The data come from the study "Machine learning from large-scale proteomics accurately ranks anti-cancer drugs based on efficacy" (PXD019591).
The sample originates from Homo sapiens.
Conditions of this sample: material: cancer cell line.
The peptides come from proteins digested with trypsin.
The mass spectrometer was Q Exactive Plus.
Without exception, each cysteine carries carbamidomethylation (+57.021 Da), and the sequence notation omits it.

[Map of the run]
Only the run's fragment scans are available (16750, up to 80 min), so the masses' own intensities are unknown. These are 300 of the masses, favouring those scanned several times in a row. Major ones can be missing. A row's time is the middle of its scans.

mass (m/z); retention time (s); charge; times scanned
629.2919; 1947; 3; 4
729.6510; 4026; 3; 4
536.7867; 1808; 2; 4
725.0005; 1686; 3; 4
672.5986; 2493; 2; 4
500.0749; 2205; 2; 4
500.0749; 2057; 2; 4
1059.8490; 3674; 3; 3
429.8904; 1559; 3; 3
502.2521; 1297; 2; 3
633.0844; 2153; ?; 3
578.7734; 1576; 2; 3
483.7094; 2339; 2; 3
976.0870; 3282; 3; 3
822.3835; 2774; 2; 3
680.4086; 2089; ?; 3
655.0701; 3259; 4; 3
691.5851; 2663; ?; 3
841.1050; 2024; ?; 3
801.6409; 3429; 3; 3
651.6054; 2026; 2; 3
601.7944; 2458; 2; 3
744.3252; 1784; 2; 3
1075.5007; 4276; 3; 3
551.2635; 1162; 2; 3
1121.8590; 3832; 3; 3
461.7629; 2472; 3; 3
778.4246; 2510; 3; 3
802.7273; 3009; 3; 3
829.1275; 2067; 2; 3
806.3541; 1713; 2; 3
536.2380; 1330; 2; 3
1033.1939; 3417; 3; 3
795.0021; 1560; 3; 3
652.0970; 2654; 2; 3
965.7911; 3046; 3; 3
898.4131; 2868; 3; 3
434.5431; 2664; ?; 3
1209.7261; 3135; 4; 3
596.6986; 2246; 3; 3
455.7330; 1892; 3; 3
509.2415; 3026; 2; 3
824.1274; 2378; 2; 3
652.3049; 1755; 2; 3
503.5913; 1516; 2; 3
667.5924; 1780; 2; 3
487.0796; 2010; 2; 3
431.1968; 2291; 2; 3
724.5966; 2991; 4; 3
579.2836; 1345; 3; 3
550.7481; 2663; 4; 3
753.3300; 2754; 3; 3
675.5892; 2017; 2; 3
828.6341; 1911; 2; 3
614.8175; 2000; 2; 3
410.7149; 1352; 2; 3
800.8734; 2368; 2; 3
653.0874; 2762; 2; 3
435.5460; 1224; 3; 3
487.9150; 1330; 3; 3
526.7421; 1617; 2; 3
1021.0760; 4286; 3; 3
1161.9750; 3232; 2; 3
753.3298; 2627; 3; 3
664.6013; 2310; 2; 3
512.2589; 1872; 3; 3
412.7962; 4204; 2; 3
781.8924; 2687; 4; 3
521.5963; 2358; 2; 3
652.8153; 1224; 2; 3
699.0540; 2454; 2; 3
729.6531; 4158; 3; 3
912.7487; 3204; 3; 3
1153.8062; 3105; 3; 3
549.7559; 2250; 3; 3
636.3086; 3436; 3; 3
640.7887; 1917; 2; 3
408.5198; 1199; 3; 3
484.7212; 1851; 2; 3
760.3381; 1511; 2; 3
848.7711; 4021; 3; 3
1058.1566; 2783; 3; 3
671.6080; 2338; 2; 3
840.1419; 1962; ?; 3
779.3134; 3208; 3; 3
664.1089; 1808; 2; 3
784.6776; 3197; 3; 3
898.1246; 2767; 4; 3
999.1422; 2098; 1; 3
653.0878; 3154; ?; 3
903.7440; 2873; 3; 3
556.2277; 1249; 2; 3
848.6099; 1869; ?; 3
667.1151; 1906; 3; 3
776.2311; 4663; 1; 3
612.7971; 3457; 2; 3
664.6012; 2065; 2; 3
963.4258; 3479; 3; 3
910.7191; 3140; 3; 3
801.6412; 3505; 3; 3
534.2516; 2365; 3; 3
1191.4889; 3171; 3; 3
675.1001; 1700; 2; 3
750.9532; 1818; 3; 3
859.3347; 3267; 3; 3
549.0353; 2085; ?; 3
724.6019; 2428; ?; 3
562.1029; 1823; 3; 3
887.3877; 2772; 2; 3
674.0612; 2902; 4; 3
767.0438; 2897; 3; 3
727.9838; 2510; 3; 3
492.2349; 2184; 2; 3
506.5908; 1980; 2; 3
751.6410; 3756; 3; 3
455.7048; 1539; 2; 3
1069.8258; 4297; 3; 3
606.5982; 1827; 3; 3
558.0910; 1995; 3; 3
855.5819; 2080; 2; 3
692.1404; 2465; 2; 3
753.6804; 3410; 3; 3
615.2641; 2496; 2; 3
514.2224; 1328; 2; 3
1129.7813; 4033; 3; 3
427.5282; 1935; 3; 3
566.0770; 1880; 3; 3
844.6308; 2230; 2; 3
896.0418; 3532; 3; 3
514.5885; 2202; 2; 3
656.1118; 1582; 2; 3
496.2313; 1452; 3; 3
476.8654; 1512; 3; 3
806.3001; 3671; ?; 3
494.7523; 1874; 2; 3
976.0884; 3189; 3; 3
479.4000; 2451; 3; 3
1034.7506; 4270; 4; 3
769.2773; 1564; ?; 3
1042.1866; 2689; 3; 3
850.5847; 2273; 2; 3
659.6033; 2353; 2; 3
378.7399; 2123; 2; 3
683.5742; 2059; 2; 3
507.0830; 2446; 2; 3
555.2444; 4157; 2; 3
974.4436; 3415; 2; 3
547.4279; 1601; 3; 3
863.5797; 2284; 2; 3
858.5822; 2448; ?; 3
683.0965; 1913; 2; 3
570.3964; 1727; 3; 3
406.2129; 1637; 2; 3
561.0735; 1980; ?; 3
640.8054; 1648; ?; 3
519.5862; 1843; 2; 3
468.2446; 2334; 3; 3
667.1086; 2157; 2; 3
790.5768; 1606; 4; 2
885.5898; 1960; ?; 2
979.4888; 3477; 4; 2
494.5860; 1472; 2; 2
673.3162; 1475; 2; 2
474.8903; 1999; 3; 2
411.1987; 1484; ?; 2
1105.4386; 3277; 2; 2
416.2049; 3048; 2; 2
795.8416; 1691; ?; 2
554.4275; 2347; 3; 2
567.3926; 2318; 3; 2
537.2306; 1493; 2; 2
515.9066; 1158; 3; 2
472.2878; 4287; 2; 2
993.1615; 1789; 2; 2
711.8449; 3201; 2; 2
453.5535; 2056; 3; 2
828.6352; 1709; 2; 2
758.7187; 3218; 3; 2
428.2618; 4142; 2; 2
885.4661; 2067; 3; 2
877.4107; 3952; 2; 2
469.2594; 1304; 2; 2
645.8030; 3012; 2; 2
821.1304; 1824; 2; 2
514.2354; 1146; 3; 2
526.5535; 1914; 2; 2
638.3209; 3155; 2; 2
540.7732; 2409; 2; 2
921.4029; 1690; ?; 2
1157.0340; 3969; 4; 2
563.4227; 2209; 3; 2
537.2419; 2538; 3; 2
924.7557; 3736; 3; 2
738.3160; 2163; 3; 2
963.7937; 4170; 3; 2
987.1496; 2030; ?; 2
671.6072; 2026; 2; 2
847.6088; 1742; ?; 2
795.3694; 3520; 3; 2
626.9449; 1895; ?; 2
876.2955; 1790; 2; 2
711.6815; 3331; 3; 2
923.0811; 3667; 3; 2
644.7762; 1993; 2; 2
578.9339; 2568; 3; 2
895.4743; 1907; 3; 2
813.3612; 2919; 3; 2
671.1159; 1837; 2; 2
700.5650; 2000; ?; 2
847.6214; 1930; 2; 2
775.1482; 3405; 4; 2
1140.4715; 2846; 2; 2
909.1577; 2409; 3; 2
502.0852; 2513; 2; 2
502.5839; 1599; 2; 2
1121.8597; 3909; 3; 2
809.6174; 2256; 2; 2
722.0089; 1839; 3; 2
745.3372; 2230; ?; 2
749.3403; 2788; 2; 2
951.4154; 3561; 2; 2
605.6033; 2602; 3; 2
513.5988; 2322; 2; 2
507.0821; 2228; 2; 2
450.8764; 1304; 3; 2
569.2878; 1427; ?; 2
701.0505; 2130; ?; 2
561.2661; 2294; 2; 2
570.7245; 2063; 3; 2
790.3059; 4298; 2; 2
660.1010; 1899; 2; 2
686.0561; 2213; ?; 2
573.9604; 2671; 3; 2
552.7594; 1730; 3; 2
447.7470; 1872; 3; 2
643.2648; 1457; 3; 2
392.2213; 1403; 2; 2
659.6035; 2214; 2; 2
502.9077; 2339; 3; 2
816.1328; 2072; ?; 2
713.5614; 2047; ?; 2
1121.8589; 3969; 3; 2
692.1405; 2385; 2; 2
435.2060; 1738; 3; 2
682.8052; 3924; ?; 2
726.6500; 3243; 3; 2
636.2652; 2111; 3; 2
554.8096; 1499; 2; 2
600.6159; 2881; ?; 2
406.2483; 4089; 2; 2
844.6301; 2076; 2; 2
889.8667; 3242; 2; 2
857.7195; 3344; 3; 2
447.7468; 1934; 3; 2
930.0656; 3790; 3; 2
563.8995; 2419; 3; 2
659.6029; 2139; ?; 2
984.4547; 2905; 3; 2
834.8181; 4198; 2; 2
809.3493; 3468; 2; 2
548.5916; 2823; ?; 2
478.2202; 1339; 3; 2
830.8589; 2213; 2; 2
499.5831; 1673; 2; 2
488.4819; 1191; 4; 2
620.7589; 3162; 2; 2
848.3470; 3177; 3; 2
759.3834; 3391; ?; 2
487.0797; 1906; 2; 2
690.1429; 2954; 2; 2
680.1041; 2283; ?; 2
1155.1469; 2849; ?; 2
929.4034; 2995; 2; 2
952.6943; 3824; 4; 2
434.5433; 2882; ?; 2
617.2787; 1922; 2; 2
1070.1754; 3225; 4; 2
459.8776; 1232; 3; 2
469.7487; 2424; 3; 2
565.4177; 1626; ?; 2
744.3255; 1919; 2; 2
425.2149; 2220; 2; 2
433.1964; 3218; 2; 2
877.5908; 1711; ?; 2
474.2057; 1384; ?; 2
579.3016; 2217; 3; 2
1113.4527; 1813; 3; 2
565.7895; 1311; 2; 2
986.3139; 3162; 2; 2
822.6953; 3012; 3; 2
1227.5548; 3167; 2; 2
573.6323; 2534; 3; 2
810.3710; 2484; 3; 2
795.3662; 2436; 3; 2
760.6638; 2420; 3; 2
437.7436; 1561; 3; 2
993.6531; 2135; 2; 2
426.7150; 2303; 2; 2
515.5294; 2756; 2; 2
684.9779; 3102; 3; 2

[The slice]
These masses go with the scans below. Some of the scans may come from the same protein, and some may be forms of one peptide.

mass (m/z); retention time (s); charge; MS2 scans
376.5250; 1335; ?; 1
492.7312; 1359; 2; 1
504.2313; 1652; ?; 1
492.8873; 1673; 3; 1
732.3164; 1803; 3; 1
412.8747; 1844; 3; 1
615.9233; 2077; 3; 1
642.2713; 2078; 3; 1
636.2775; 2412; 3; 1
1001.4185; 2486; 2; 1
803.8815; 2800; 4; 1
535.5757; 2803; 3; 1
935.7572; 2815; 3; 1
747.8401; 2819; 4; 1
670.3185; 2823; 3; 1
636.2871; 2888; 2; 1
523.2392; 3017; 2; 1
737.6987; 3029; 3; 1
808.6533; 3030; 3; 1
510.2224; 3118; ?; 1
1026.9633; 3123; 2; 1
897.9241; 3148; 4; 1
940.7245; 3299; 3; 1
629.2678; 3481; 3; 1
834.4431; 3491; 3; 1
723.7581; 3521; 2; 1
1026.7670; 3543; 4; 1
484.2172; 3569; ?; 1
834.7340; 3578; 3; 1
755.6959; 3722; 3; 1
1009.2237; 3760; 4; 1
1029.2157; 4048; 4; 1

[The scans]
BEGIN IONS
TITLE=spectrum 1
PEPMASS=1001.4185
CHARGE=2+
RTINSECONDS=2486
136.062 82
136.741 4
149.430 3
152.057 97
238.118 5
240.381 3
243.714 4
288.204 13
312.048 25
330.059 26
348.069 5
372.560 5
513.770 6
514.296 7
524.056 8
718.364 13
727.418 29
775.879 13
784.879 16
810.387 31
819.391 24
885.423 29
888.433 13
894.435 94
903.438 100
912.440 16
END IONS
Annotation: 288.20 is y2+; 514.30 is y4+; 727.42 is y6+; 513.77 is y9++; 912.44 is y8-NH3+; 784.88 is y15-H3PO4++; 238.12 is b3-H3PO4+
What it could be:
1) APS[Phospho]DSSLGT[Phospho]PSDGRPELR: long shot
2) APS[Phospho]DS[Phospho]SLGTPSDGRPELR: long shot
3) APS[Phospho]DSS[Phospho]LGTPSDGRPELR: long shot
4) APSDSS[Phospho]LGT[Phospho]PSDGRPELR: long shot

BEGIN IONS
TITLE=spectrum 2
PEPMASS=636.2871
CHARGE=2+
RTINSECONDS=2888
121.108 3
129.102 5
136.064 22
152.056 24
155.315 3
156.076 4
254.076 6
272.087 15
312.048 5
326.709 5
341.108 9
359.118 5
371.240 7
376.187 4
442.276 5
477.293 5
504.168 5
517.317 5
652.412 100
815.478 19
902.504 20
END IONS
Annotation: 371.24 is y3+; 442.28 is y4+; 652.41 is y6+; 326.71 is y6++; 815.48 is y7+; 902.50 is y8+; 272.09 is b3-H3PO4+; 359.12 is b4-H3PO4+
What it could be:
1) S[Phospho]SDSYPLAPVR: toss-up
2) SS[Phospho]DSYPLAPVR: toss-up

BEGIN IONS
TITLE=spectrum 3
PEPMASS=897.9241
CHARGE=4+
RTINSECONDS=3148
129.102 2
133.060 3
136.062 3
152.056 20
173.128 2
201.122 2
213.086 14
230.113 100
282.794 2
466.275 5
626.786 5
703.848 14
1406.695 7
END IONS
Annotation: 133.06 is y1+; 230.11 is y2+; 201.12 is b2+; 1406.70 is b13+; 703.85 is b13++; 213.09 is y2-NH3+; 173.13 is a2+
What it could be:
1) VTPDHVQNTATLEITS[Phospho]PTTESPHSYTSTAVIPN: long shot
2) VTPDHVQNTATLEITSPTTES[Phospho]PHSYTSTAVIPN: long shot

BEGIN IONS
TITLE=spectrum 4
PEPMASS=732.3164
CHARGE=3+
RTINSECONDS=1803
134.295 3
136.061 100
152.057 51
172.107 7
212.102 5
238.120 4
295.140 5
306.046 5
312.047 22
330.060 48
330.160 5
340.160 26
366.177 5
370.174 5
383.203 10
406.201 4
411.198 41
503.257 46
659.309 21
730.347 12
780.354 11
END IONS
Annotation: 406.20 is y4+; 503.26 is y5+; 212.10 is b3+; 340.16 is b5+; 411.20 is b6+; 780.35 is b11+; 659.31 is y7-H3PO4+; 330.16 is y7-H3PO4++; 730.35 is y8-H3PO4+; 383.20 is a6+
What it could be:
1) GGPGAAPGGASPASSSSAASS[Phospho]PSSGR: likely
2) GGPGAAPGGASPASSSSAAS[Phospho]SPSSGR: long shot

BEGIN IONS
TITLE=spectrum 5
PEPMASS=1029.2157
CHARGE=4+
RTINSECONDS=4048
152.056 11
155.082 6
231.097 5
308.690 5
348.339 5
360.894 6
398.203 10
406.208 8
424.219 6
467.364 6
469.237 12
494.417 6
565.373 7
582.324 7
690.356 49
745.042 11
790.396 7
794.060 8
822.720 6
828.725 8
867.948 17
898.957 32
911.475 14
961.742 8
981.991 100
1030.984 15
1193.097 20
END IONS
Annotation: 690.36 is y6+; 898.96 is y16++; 1030.98 is y18++; 828.73 is y23+++; 231.10 is b2+; 981.99 is y18-H3PO4++; 155.08 is int PG; 424.22 is int PAPAS
What it could be:
1) TEAPAPASST[Phospho]PQEPWPGPTAPS[Phospho]PTSRPPWAVDPAFAER: long shot
2) TEAPAPAS[Phospho]STPQEPWPGPTAPS[Phospho]PTSRPPWAVDPAFAER: long shot
3) TEAPAPASS[Phospho]TPQEPWPGPTAPS[Phospho]PTSRPPWAVDPAFAER: long shot

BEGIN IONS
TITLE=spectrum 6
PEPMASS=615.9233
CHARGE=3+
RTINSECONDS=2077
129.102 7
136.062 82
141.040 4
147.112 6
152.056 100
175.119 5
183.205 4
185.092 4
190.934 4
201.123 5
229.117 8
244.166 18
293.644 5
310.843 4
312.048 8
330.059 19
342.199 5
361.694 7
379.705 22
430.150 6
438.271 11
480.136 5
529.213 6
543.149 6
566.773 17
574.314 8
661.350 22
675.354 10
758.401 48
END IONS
Annotation: 147.11 is y1+; 244.17 is y2+; 574.31 is y5+; 661.35 is y6+; 758.40 is y7+; 379.71 is y7++; 129.10 is y1-H2O+
What it could be:
1) T[Phospho]QSSSCEDLPSTTQPK: toss-up
2) TQS[Phospho]SSCEDLPSTTQPK: long shot
3) TQSS[Phospho]SCEDLPSTTQPK: long shot
4) TQSSS[Phospho]CEDLPSTTQPK: long shot

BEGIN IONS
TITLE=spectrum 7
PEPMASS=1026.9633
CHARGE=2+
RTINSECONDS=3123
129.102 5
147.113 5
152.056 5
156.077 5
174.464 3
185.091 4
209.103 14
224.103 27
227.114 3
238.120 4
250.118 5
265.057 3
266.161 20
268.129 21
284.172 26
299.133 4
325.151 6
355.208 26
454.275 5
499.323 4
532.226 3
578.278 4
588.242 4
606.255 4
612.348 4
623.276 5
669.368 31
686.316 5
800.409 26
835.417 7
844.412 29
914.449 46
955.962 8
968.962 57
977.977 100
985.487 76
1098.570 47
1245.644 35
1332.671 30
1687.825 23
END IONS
Annotation: 147.11 is y1+; 284.17 is y2+; 355.21 is y3+; 454.28 is y4+; 612.35 is y6+; 669.37 is y7+; 800.41 is y8+; 914.45 is y9+; 985.49 is y10+; 1098.57 is y11+; 1245.64 is y12+; 1332.67 is y13+; 1687.83 is y17+; 844.41 is y17++; 185.09 is b2+; 129.10 is y1-H2O+; 266.16 is y2-H2O+; 835.42 is y17-H2O++; 268.13 is b3-H3PO4+; 325.15 is b4-H3PO4+; 623.28 is b7-H3PO4+; 977.98 is precursor-H3PO4++; 209.10 is int AH; 299.13 is int PSN
What it could be:
1) SPT[Phospho]GPSNSFLANMGGTVAHK: likely
2) S[Phospho]PTGPSNSFLANMGGTVAHK: long shot

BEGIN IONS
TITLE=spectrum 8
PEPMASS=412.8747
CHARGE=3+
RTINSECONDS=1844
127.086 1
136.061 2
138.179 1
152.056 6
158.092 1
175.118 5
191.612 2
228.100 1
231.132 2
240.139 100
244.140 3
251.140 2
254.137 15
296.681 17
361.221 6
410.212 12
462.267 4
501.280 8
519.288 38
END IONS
Annotation: 175.12 is y1+; 361.22 is y3+; 462.27 is y4+; 519.29 is y5+; 244.14 is b2+; 158.09 is y1-NH3+; 501.28 is y5-H2O+; 251.14 is y5-H2O++; 410.21 is b4-H3PO4+; 254.14 is b5-H3PO4++
What it could be:
1) RSPS[Phospho]PLGTSVR: very likely

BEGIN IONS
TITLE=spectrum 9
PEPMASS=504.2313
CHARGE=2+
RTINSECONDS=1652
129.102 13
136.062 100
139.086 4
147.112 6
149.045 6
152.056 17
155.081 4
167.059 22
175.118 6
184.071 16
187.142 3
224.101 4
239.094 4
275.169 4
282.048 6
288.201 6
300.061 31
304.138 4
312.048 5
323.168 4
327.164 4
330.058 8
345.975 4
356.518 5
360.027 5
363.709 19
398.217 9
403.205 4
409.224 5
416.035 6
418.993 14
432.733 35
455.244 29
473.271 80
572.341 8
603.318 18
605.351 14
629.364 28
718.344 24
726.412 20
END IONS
Annotation: 147.11 is y1+; 275.17 is y3+; 473.27 is y5+; 572.34 is y6+; 629.36 is y7+; 726.41 is y8+; 363.71 is y8++; 282.05 is b2+; 129.10 is y1-H2O+; 398.22 is y9-H3PO4++; 184.07 is b2-H3PO4+; 455.24 is precursor-H3PO4++; 327.16 is int PTGA
What it could be:
1) NS[Phospho]PGVPTGAK: near certain

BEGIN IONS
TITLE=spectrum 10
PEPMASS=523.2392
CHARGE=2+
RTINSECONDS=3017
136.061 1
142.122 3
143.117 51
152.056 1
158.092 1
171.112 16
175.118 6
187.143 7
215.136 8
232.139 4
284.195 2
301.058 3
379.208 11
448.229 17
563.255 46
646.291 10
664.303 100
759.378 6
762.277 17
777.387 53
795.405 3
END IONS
Annotation: 175.12 is y1+; 232.14 is y2+; 379.21 is y3+; 762.28 is y6+; 171.11 is b2+; 284.20 is b3+; 158.09 is y1-NH3+; 448.23 is y4-H3PO4+; 563.26 is y5-H3PO4+; 664.30 is y6-H3PO4+; 777.39 is y7-H3PO4+; 143.12 is a2+; 187.14 is int IT-CO; 215.14 is int IT
What it could be:
1) GIITDS[Phospho]FGR: near certain

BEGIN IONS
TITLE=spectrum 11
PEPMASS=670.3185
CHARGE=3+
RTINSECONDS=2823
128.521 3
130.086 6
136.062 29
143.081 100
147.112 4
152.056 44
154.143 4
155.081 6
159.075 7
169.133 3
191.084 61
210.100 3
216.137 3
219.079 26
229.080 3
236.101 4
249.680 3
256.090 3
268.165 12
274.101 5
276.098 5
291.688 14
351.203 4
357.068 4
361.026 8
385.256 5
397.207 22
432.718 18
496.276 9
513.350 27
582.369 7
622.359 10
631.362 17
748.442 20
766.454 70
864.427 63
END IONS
Annotation: 147.11 is y1+; 513.35 is y4+; 864.43 is y7+; 432.72 is y7++; 219.08 is b2+; 276.10 is b3+; 130.09 is y1-NH3+; 582.37 is y5-H3PO4+; 291.69 is y5-H3PO4++; 766.45 is y7-H3PO4+; 631.36 is y12-H3PO4++; 191.08 is a2+; 155.08 is int PG; 159.08 is int GT; 256.09 is int TGD-H2O; 268.17 is int PGL; 274.10 is int TGD; 397.21 is int PGLE; 496.28 is int PGLEV
What it could be:
1) SMGTGDTPGLEVPSS[Phospho]PLRK: very likely

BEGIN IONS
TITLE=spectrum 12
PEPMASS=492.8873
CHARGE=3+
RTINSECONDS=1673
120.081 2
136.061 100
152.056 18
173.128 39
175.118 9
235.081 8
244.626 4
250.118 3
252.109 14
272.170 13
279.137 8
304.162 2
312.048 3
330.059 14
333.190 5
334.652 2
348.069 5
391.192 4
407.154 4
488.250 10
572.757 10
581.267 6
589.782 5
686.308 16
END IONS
Annotation: 175.12 is y1+; 304.16 is y2+; 391.19 is y3+; 488.25 is y4+; 244.63 is y4++; 279.14 is y5-H3PO4++; 686.31 is y6-H3PO4+; 589.78 is y10-H3PO4++; 173.13 is a2+
What it could be:
1) SINHQIES[Phospho]PSER: near certain

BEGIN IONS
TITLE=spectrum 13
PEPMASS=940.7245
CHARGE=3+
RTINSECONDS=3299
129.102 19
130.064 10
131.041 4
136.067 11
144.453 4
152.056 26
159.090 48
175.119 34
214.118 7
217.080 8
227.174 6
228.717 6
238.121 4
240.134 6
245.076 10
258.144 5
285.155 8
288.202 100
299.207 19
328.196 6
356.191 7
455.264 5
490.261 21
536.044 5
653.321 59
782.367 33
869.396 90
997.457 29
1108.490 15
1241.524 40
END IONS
Annotation: 175.12 is y1+; 288.20 is y2+; 490.26 is y4+; 653.32 is y5+; 782.37 is y6+; 869.40 is y7+; 997.46 is y8+; 1241.52 is y10+; 214.12 is b3+; 455.26 is b6+; 1108.49 is y9-H2O+; 129.10 is a2+; 217.08 is int SE; 245.08 is int ED; 285.16 is int GGLG; 159.09 is imm. W
What it could be:
1) VGGLGAQGPS[Phospho]GSSEWEDEQSEYSDIR: long shot
2) VGGLGAQGPSGSS[Phospho]EWEDEQSEYSDIR: long shot
3) VGGLGAQGPSGS[Phospho]SEWEDEQSEYSDIR: long shot

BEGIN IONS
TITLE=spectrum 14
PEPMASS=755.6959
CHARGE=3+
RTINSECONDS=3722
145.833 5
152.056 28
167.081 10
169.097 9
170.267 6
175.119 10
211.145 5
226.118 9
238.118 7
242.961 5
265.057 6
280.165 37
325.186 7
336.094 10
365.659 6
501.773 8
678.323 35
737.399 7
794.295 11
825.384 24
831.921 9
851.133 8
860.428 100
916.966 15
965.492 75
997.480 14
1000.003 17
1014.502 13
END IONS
Annotation: 175.12 is y1+; 678.32 is y5+; 825.38 is y6+; 997.48 is y8+; 831.92 is y14++; 860.43 is y15++; 916.97 is y16++; 965.49 is y17++; 169.10 is b2+; 336.09 is b3+; 1000.00 is y18-H3PO4++; 238.12 is b3-H3PO4+; 211.15 is int PL; 265.06 is int PS[Phospho]
What it could be:
1) APS[Phospho]PLGPTRDPVATFLETCR: very likely

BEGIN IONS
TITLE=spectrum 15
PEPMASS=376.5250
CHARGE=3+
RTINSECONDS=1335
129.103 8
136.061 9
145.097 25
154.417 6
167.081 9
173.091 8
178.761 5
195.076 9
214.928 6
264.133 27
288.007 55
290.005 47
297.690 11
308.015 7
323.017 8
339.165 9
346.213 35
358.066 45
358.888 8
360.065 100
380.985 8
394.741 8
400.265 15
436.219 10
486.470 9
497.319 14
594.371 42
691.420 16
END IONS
Annotation: 400.27 is y3+; 497.32 is y4+; 594.37 is y5+; 297.69 is y5++; 691.42 is y6+; 346.21 is y6++; 394.74 is y7++; 173.09 is b2+; 339.17 is b4-H3PO4+; 436.22 is b5-H3PO4+; 145.10 is a2+
What it could be:
1) TAS[Phospho]PPPPPKR: very likely
2) T[Phospho]ASPPPPPKR: long shot

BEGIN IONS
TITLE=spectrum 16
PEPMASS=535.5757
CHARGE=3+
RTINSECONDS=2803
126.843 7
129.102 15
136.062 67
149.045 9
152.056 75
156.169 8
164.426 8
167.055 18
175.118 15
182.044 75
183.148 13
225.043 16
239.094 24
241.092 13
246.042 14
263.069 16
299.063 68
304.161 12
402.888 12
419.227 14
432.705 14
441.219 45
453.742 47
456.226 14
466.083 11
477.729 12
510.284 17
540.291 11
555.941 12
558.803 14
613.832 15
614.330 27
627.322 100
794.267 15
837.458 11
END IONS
Annotation: 175.12 is y1+; 304.16 is y2+; 441.22 is y3+; 540.29 is y4+; 627.32 is y5+; 837.46 is y7+; 419.23 is y7++; 263.07 is b2+; 453.74 is y8-H3PO4++; 510.28 is y9-H3PO4++; 558.80 is y10-H3PO4++
What it could be:
1) DM[Oxidation]QPLS[Phospho]PISVHER: near certain

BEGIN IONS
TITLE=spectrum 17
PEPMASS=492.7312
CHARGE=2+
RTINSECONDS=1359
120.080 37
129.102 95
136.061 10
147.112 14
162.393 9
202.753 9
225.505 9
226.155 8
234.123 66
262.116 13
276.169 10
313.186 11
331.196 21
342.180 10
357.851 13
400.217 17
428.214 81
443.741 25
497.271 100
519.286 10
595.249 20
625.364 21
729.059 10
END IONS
Annotation: nothing assigned
What it could be: none found

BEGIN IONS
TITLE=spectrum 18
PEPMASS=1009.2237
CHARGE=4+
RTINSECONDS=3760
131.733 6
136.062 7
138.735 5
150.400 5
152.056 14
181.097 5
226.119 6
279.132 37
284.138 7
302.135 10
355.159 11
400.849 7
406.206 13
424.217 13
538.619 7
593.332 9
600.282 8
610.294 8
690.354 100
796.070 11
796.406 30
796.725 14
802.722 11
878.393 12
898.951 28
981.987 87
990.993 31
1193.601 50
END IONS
Annotation: 690.35 is y6+; 898.95 is y16++; 302.14 is b3+; 981.99 is y18-H3PO4++; 1193.60 is y23-H3PO4++; 226.12 is int PQ; 284.14 is int PW; 355.16 is int PQE; 424.22 is int PAPAS
What it could be:
1) TEAPAPASSTPQEPWPGPTAPS[Phospho]PTSRPPWAVDPAFAER: toss-up
2) TEAPAPASSTPQEPWPGPT[Phospho]APSPTSRPPWAVDPAFAER: long shot

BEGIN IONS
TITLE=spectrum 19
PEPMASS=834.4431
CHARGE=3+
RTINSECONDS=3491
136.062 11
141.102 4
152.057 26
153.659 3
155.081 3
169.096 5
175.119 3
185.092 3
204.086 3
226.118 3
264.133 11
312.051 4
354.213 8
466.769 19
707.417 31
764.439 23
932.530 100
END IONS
Annotation: 175.12 is y1+; 707.42 is y6+; 354.21 is y6++; 764.44 is y7+; 932.53 is y9+; 466.77 is y9++; 264.13 is b3-H3PO4+; 141.10 is int PA-CO; 155.08 is int GP; 169.10 is int PA; 226.12 is int PQ
What it could be:
1) S[Phospho]PPKVPIVIQDDSLPAGPPPQIR: toss-up
2) SPPKVPIVIQDDS[Phospho]LPAGPPPQIR: long shot

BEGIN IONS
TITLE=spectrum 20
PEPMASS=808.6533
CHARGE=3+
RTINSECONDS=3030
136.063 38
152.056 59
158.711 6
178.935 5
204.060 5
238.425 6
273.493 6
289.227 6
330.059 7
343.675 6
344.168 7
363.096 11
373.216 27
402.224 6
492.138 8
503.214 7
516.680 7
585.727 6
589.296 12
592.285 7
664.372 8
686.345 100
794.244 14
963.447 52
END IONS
Annotation: 373.22 is y3+; 589.30 is y5+; 686.35 is y6+; 343.68 is y6++; 963.45 is y9+; 363.10 is b3+; 492.14 is b4+
What it could be:
1) SCDELS[Phospho]PVS[Phospho]PTQGGYPSEPTR: likely
2) SCDELS[Phospho]PVSPT[Phospho]QGGYPSEPTR: long shot
3) SCDELSPVS[Phospho]PT[Phospho]QGGYPSEPTR: long shot

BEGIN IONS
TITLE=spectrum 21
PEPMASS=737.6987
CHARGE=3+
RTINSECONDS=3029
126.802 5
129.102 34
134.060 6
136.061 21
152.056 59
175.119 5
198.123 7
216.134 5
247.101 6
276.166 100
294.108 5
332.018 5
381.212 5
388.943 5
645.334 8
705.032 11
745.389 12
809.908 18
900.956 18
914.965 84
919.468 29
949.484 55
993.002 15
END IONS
Annotation: 175.12 is y1+; 276.17 is y2+; 645.33 is y12++; 745.39 is y14++; 809.91 is y15++; 216.13 is b2+; 900.96 is y17-H3PO4++; 993.00 is y19-H3PO4++; 198.12 is b2-H2O+; 919.47 is b18-H3PO4++; 705.03 is precursor-H3PO4+++
What it could be:
1) KSPS[Phospho]LESLSRPPSLGFGDTR: toss-up
2) KS[Phospho]PSLESLSRPPSLGFGDTR: long shot

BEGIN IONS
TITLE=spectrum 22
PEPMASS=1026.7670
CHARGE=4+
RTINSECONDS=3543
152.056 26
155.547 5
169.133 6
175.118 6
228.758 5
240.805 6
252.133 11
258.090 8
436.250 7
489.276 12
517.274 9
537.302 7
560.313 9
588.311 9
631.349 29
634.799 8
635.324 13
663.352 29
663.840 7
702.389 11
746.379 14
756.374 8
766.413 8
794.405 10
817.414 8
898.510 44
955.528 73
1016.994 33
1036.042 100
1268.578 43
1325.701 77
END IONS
Annotation: nothing assigned
What it could be: none found

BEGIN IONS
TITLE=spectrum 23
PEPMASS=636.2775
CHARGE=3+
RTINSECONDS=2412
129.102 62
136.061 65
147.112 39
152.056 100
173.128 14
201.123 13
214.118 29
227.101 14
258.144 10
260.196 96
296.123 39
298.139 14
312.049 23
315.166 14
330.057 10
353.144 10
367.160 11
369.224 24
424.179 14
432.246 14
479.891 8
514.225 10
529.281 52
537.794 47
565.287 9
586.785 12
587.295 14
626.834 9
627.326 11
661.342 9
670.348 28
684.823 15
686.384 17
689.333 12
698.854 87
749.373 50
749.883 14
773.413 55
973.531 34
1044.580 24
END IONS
Annotation: 147.11 is y1+; 260.20 is y2+; 432.25 is y4+; 684.82 is y13++; 214.12 is b3+; 315.17 is b4+; 129.10 is y1-H2O+; 686.38 is y7-H3PO4+; 773.41 is y8-H3PO4+; 973.53 is y10-H3PO4+; 258.14 is int GVT; 298.14 is int PEA
What it could be:
1) GGVTGS[Phospho]PEASISGS[Phospho]KGDLK: likely
2) GGVTGS[Phospho]PEASIS[Phospho]GSKGDLK: long shot

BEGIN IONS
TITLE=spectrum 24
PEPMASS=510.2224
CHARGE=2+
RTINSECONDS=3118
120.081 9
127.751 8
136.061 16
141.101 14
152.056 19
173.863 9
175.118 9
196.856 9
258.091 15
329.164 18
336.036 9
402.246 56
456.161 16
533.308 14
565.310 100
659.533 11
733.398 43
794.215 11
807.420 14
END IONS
Annotation: 175.12 is y1+; 402.25 is y4+; 565.31 is y5+; 733.40 is y7-H3PO4+; 258.09 is b3-H3PO4+
What it could be:
1) GMS[Phospho]VYGLGR: near certain

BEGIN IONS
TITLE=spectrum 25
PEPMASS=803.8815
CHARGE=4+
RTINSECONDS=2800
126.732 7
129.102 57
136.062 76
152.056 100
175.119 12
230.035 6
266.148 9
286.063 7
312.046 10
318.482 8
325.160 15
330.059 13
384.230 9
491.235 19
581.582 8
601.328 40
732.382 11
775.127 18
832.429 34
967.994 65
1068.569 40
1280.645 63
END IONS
Annotation: 175.12 is y1+; 601.33 is y5+; 1068.57 is y10+; 1280.65 is y12+; 832.43 is y16++; 967.99 is y19++; 325.16 is b3+; 491.24 is b5-H3PO4+
What it could be:
1) [Gln->pyro-Glu]-QGRPS[Phospho]PTS[Phospho]PVKPSSPASKPDGPAELPLTDR: likely
2) [Gln->pyro-Glu]-QGRPS[Phospho]PT[Phospho]SPVKPSSPASKPDGPAELPLTDR: long shot

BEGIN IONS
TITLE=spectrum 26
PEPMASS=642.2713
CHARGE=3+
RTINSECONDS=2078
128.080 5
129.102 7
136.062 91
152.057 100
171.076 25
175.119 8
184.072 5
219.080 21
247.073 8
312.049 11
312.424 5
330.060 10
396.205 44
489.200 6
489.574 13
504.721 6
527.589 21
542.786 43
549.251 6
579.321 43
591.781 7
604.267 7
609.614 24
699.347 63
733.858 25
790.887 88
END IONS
Annotation: 175.12 is y1+; 579.32 is y5+; 396.21 is y7++; 542.79 is y9++; 699.35 is y12++; 247.07 is b2+; 591.78 is y10-NH3++; 733.86 is y13-H3PO4++; 790.89 is y14-H3PO4++; 219.08 is a2+; 609.61 is precursor-H3PO4+++
What it could be:
1) DMNS[Phospho]PTDRHPDGYLAR: very likely

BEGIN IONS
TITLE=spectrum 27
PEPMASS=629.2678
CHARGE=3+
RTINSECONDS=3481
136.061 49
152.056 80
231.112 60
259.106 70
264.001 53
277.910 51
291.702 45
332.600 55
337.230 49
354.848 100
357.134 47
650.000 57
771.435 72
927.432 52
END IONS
Annotation: 771.44 is y7+; 259.11 is b2+; 231.11 is a2+
What it could be:
1) [Gln->pyro-Glu]-QFGSNT[Phospho]S[Phospho]LHLLSSHSK: long shot
2) [Gln->pyro-Glu]-QFGS[Phospho]NTS[Phospho]LHLLSSHSK: long shot
3) [Gln->pyro-Glu]-QFGS[Phospho]NT[Phospho]SLHLLSSHSK: long shot

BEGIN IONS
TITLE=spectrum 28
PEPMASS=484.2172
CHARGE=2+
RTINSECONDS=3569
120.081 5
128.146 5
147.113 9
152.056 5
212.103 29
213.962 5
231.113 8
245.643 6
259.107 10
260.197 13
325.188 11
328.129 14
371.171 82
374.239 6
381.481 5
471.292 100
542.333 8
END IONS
Annotation: 147.11 is y1+; 260.20 is y2+; 374.24 is y3+; 471.29 is y4+; 542.33 is y5+; 259.11 is b2+; 328.13 is b3-H3PO4+; 231.11 is a2+; 212.10 is int PN; 325.19 is int PNL; 120.08 is imm. F
What it could be:
1) [Gln->pyro-Glu]-QFS[Phospho]APNLK: near certain

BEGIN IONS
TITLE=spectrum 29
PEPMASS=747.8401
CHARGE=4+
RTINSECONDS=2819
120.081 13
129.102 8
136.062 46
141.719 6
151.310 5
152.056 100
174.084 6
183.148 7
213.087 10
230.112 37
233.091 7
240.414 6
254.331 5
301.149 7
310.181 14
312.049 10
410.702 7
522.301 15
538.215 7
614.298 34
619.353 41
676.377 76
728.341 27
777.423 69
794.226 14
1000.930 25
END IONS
Annotation: 522.30 is y4+; 619.35 is y5+; 310.18 is y5++; 676.38 is y6+; 777.42 is y7+; 1000.93 is b18-H3PO4++; 183.15 is a2+; 213.09 is int PD; 120.08 is imm. F
What it could be:
1) LPDSSNKIEEDRCSNS[Phospho]ADITGPSFIR: long shot
2) LPDS[Phospho]SNKIEEDRCSNSADITGPSFIR: long shot
3) LPDSSNKIEEDRCS[Phospho]NSADITGPSFIR: long shot
4) LPDSS[Phospho]NKIEEDRCSNSADITGPSFIR: long shot

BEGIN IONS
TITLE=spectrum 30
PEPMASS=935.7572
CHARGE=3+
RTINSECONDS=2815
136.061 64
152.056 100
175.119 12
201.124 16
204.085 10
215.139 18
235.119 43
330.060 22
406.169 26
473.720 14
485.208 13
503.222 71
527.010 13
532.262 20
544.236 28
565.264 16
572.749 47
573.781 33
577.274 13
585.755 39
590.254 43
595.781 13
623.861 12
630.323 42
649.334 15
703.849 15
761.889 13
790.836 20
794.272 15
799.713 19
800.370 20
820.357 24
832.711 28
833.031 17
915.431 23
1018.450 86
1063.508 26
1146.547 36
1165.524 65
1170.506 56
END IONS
Annotation: 406.17 is y3+; 503.22 is y4+; 590.25 is y5+; 820.36 is y7+; 1018.45 is y9+; 201.12 is b2+; 649.33 is b6+; 1063.51 is b10+; 532.26 is b10++; 703.85 is b13++; 485.21 is y4-H2O+; 544.24 is y10-H3PO4++; 1146.55 is b11-H2O+; 573.78 is b11-H2O++; 630.32 is b12-H2O++; 215.14 is int TL; 235.12 is int PH; 577.27 is int PDHVQ
What it could be:
1) VTPDHVQNTATLEITS[Phospho]PTTESPHSY: very likely

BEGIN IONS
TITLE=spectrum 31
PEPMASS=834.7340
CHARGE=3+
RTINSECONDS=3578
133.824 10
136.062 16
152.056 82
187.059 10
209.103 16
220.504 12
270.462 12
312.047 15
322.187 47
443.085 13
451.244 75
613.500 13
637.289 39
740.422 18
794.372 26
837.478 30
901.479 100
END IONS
Annotation: 901.48 is y9+; 451.24 is y9++; 209.10 is b2+; 322.19 is b3+; 837.48 is y9-CH4SO+
What it could be:
1) AHLPLGQSNSCGS[Phospho]VLPPSLAAM[Oxidation]AK: long shot
2) AHLPLGQS[Phospho]NSCGSVLPPSLAAM[Oxidation]AK: long shot
3) AHLPLGQSNS[Phospho]CGSVLPPSLAAM[Oxidation]AK: long shot

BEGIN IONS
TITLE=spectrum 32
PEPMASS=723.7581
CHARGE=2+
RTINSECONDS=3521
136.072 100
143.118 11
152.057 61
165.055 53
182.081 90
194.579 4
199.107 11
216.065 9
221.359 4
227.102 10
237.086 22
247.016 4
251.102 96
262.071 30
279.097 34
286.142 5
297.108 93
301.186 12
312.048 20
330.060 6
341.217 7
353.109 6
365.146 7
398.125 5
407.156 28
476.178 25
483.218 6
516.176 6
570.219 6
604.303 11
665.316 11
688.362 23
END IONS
Annotation: 182.08 is y1+; 297.11 is y2+; 279.10 is b2+; 407.16 is b3+; 570.22 is b4+; 251.10 is a2+; 286.14 is int GID
What it could be:
1) DYQYS[Phospho]DQGIDY: very likely

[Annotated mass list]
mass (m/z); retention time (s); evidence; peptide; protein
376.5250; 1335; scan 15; TAS[Phospho]PPPPPKR (site uncertain); SRRM1
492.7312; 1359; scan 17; unassigned; -
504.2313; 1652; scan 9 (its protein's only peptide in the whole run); NS[Phospho]PGVPTGAK; GOLGA2 (rests on one peptide)
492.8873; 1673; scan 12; SINHQIES[Phospho]PSER; LIMCH1
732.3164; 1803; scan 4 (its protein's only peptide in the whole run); GGPGAAPGGASPASSSSAASS[Phospho]PSSGR (site uncertain); KLF16 (rests on one peptide)
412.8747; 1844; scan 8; RSPS[Phospho]PLGTSVR; PHLDB2
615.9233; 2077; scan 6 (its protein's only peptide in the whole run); T[Phospho]QSSSCEDLPSTTQPK (site uncertain); CASK (rests on one peptide)
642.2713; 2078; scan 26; DMNS[Phospho]PTDRHPDGYLAR; SRGAP1
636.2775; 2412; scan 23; GGVTGS[Phospho]PEASISGS[Phospho]KGDLK (site uncertain); AHNAK
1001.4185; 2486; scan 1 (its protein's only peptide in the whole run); APS[Phospho]DSSLGT[Phospho]PSDGRPELR (only a guess); TRIP10, if the peptide is right (rests on one peptide)
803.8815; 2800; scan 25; [Gln->pyro-Glu]-QGRPS[Phospho]PTS[Phospho]PVKPSSPASKPDGPAELPLTDR (site uncertain); RAPGEF1
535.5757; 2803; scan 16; DM[Oxidation]QPLS[Phospho]PISVHER; RBL1
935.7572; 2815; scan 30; VTPDHVQNTATLEITS[Phospho]PTTESPHSY; FILIP1L
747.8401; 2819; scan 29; LPDSSNKIEEDRCSNS[Phospho]ADITGPSFIR (only a guess); ARHGAP29, if the peptide is right
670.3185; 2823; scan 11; SMGTGDTPGLEVPSS[Phospho]PLRK; ZC3HC1
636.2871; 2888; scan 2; S[Phospho]SDSYPLAPVR (site uncertain); ARHGAP29
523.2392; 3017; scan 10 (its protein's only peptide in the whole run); GIITDS[Phospho]FGR; CCM2L (or a close relative) (rests on one peptide)
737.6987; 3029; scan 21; KSPS[Phospho]LESLSRPPSLGFGDTR (site uncertain); SPECC1
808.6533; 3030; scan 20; SCDELS[Phospho]PVS[Phospho]PTQGGYPSEPTR (site uncertain); TANC2
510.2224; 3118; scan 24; GMS[Phospho]VYGLGR; CNN3
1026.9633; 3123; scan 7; SPT[Phospho]GPSNSFLANMGGTVAHK (site uncertain); RBM17
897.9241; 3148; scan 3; VTPDHVQNTATLEITS[Phospho]PTTESPHSYTSTAVIPN (only a guess); FILIP1L, if the peptide is right
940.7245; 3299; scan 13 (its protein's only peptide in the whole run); VGGLGAQGPS[Phospho]GSSEWEDEQSEYSDIR (site uncertain); STC2 (rests on one peptide)
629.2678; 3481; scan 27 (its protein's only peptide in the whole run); [Gln->pyro-Glu]-QFGSNT[Phospho]S[Phospho]LHLLSSHSK (only a guess); TMEM200A, if the peptide is right (rests on one peptide)
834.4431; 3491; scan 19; S[Phospho]PPKVPIVIQDDSLPAGPPPQIR (only a guess); SZRD1, if the peptide is right
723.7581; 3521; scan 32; DYQYS[Phospho]DQGIDY; CNN3
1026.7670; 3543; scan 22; unassigned; -
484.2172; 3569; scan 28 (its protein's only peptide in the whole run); [Gln->pyro-Glu]-QFS[Phospho]APNLK; KIF1B (rests on one peptide)
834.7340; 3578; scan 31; AHLPLGQSNSCGS[Phospho]VLPPSLAAM[Oxidation]AK (only a guess); PHLDB2, if the peptide is right
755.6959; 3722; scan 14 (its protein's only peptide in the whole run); APS[Phospho]PLGPTRDPVATFLETCR; FAAP100 (rests on one peptide)
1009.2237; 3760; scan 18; TEAPAPASSTPQEPWPGPTAPS[Phospho]PTSRPPWAVDPAFAER (uncertain); PDLIM7, if the peptide is right
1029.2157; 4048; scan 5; TEAPAPASST[Phospho]PQEPWPGPTAPS[Phospho]PTSRPPWAVDPAFAER (only a guess); PDLIM7, if the peptide is right

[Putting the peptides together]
- Scans 24 and 32: 2 peptides of Calponin-3 (CNN3, Q15417). These scans cover residues 257-265 and 319-329 of its 329 residues.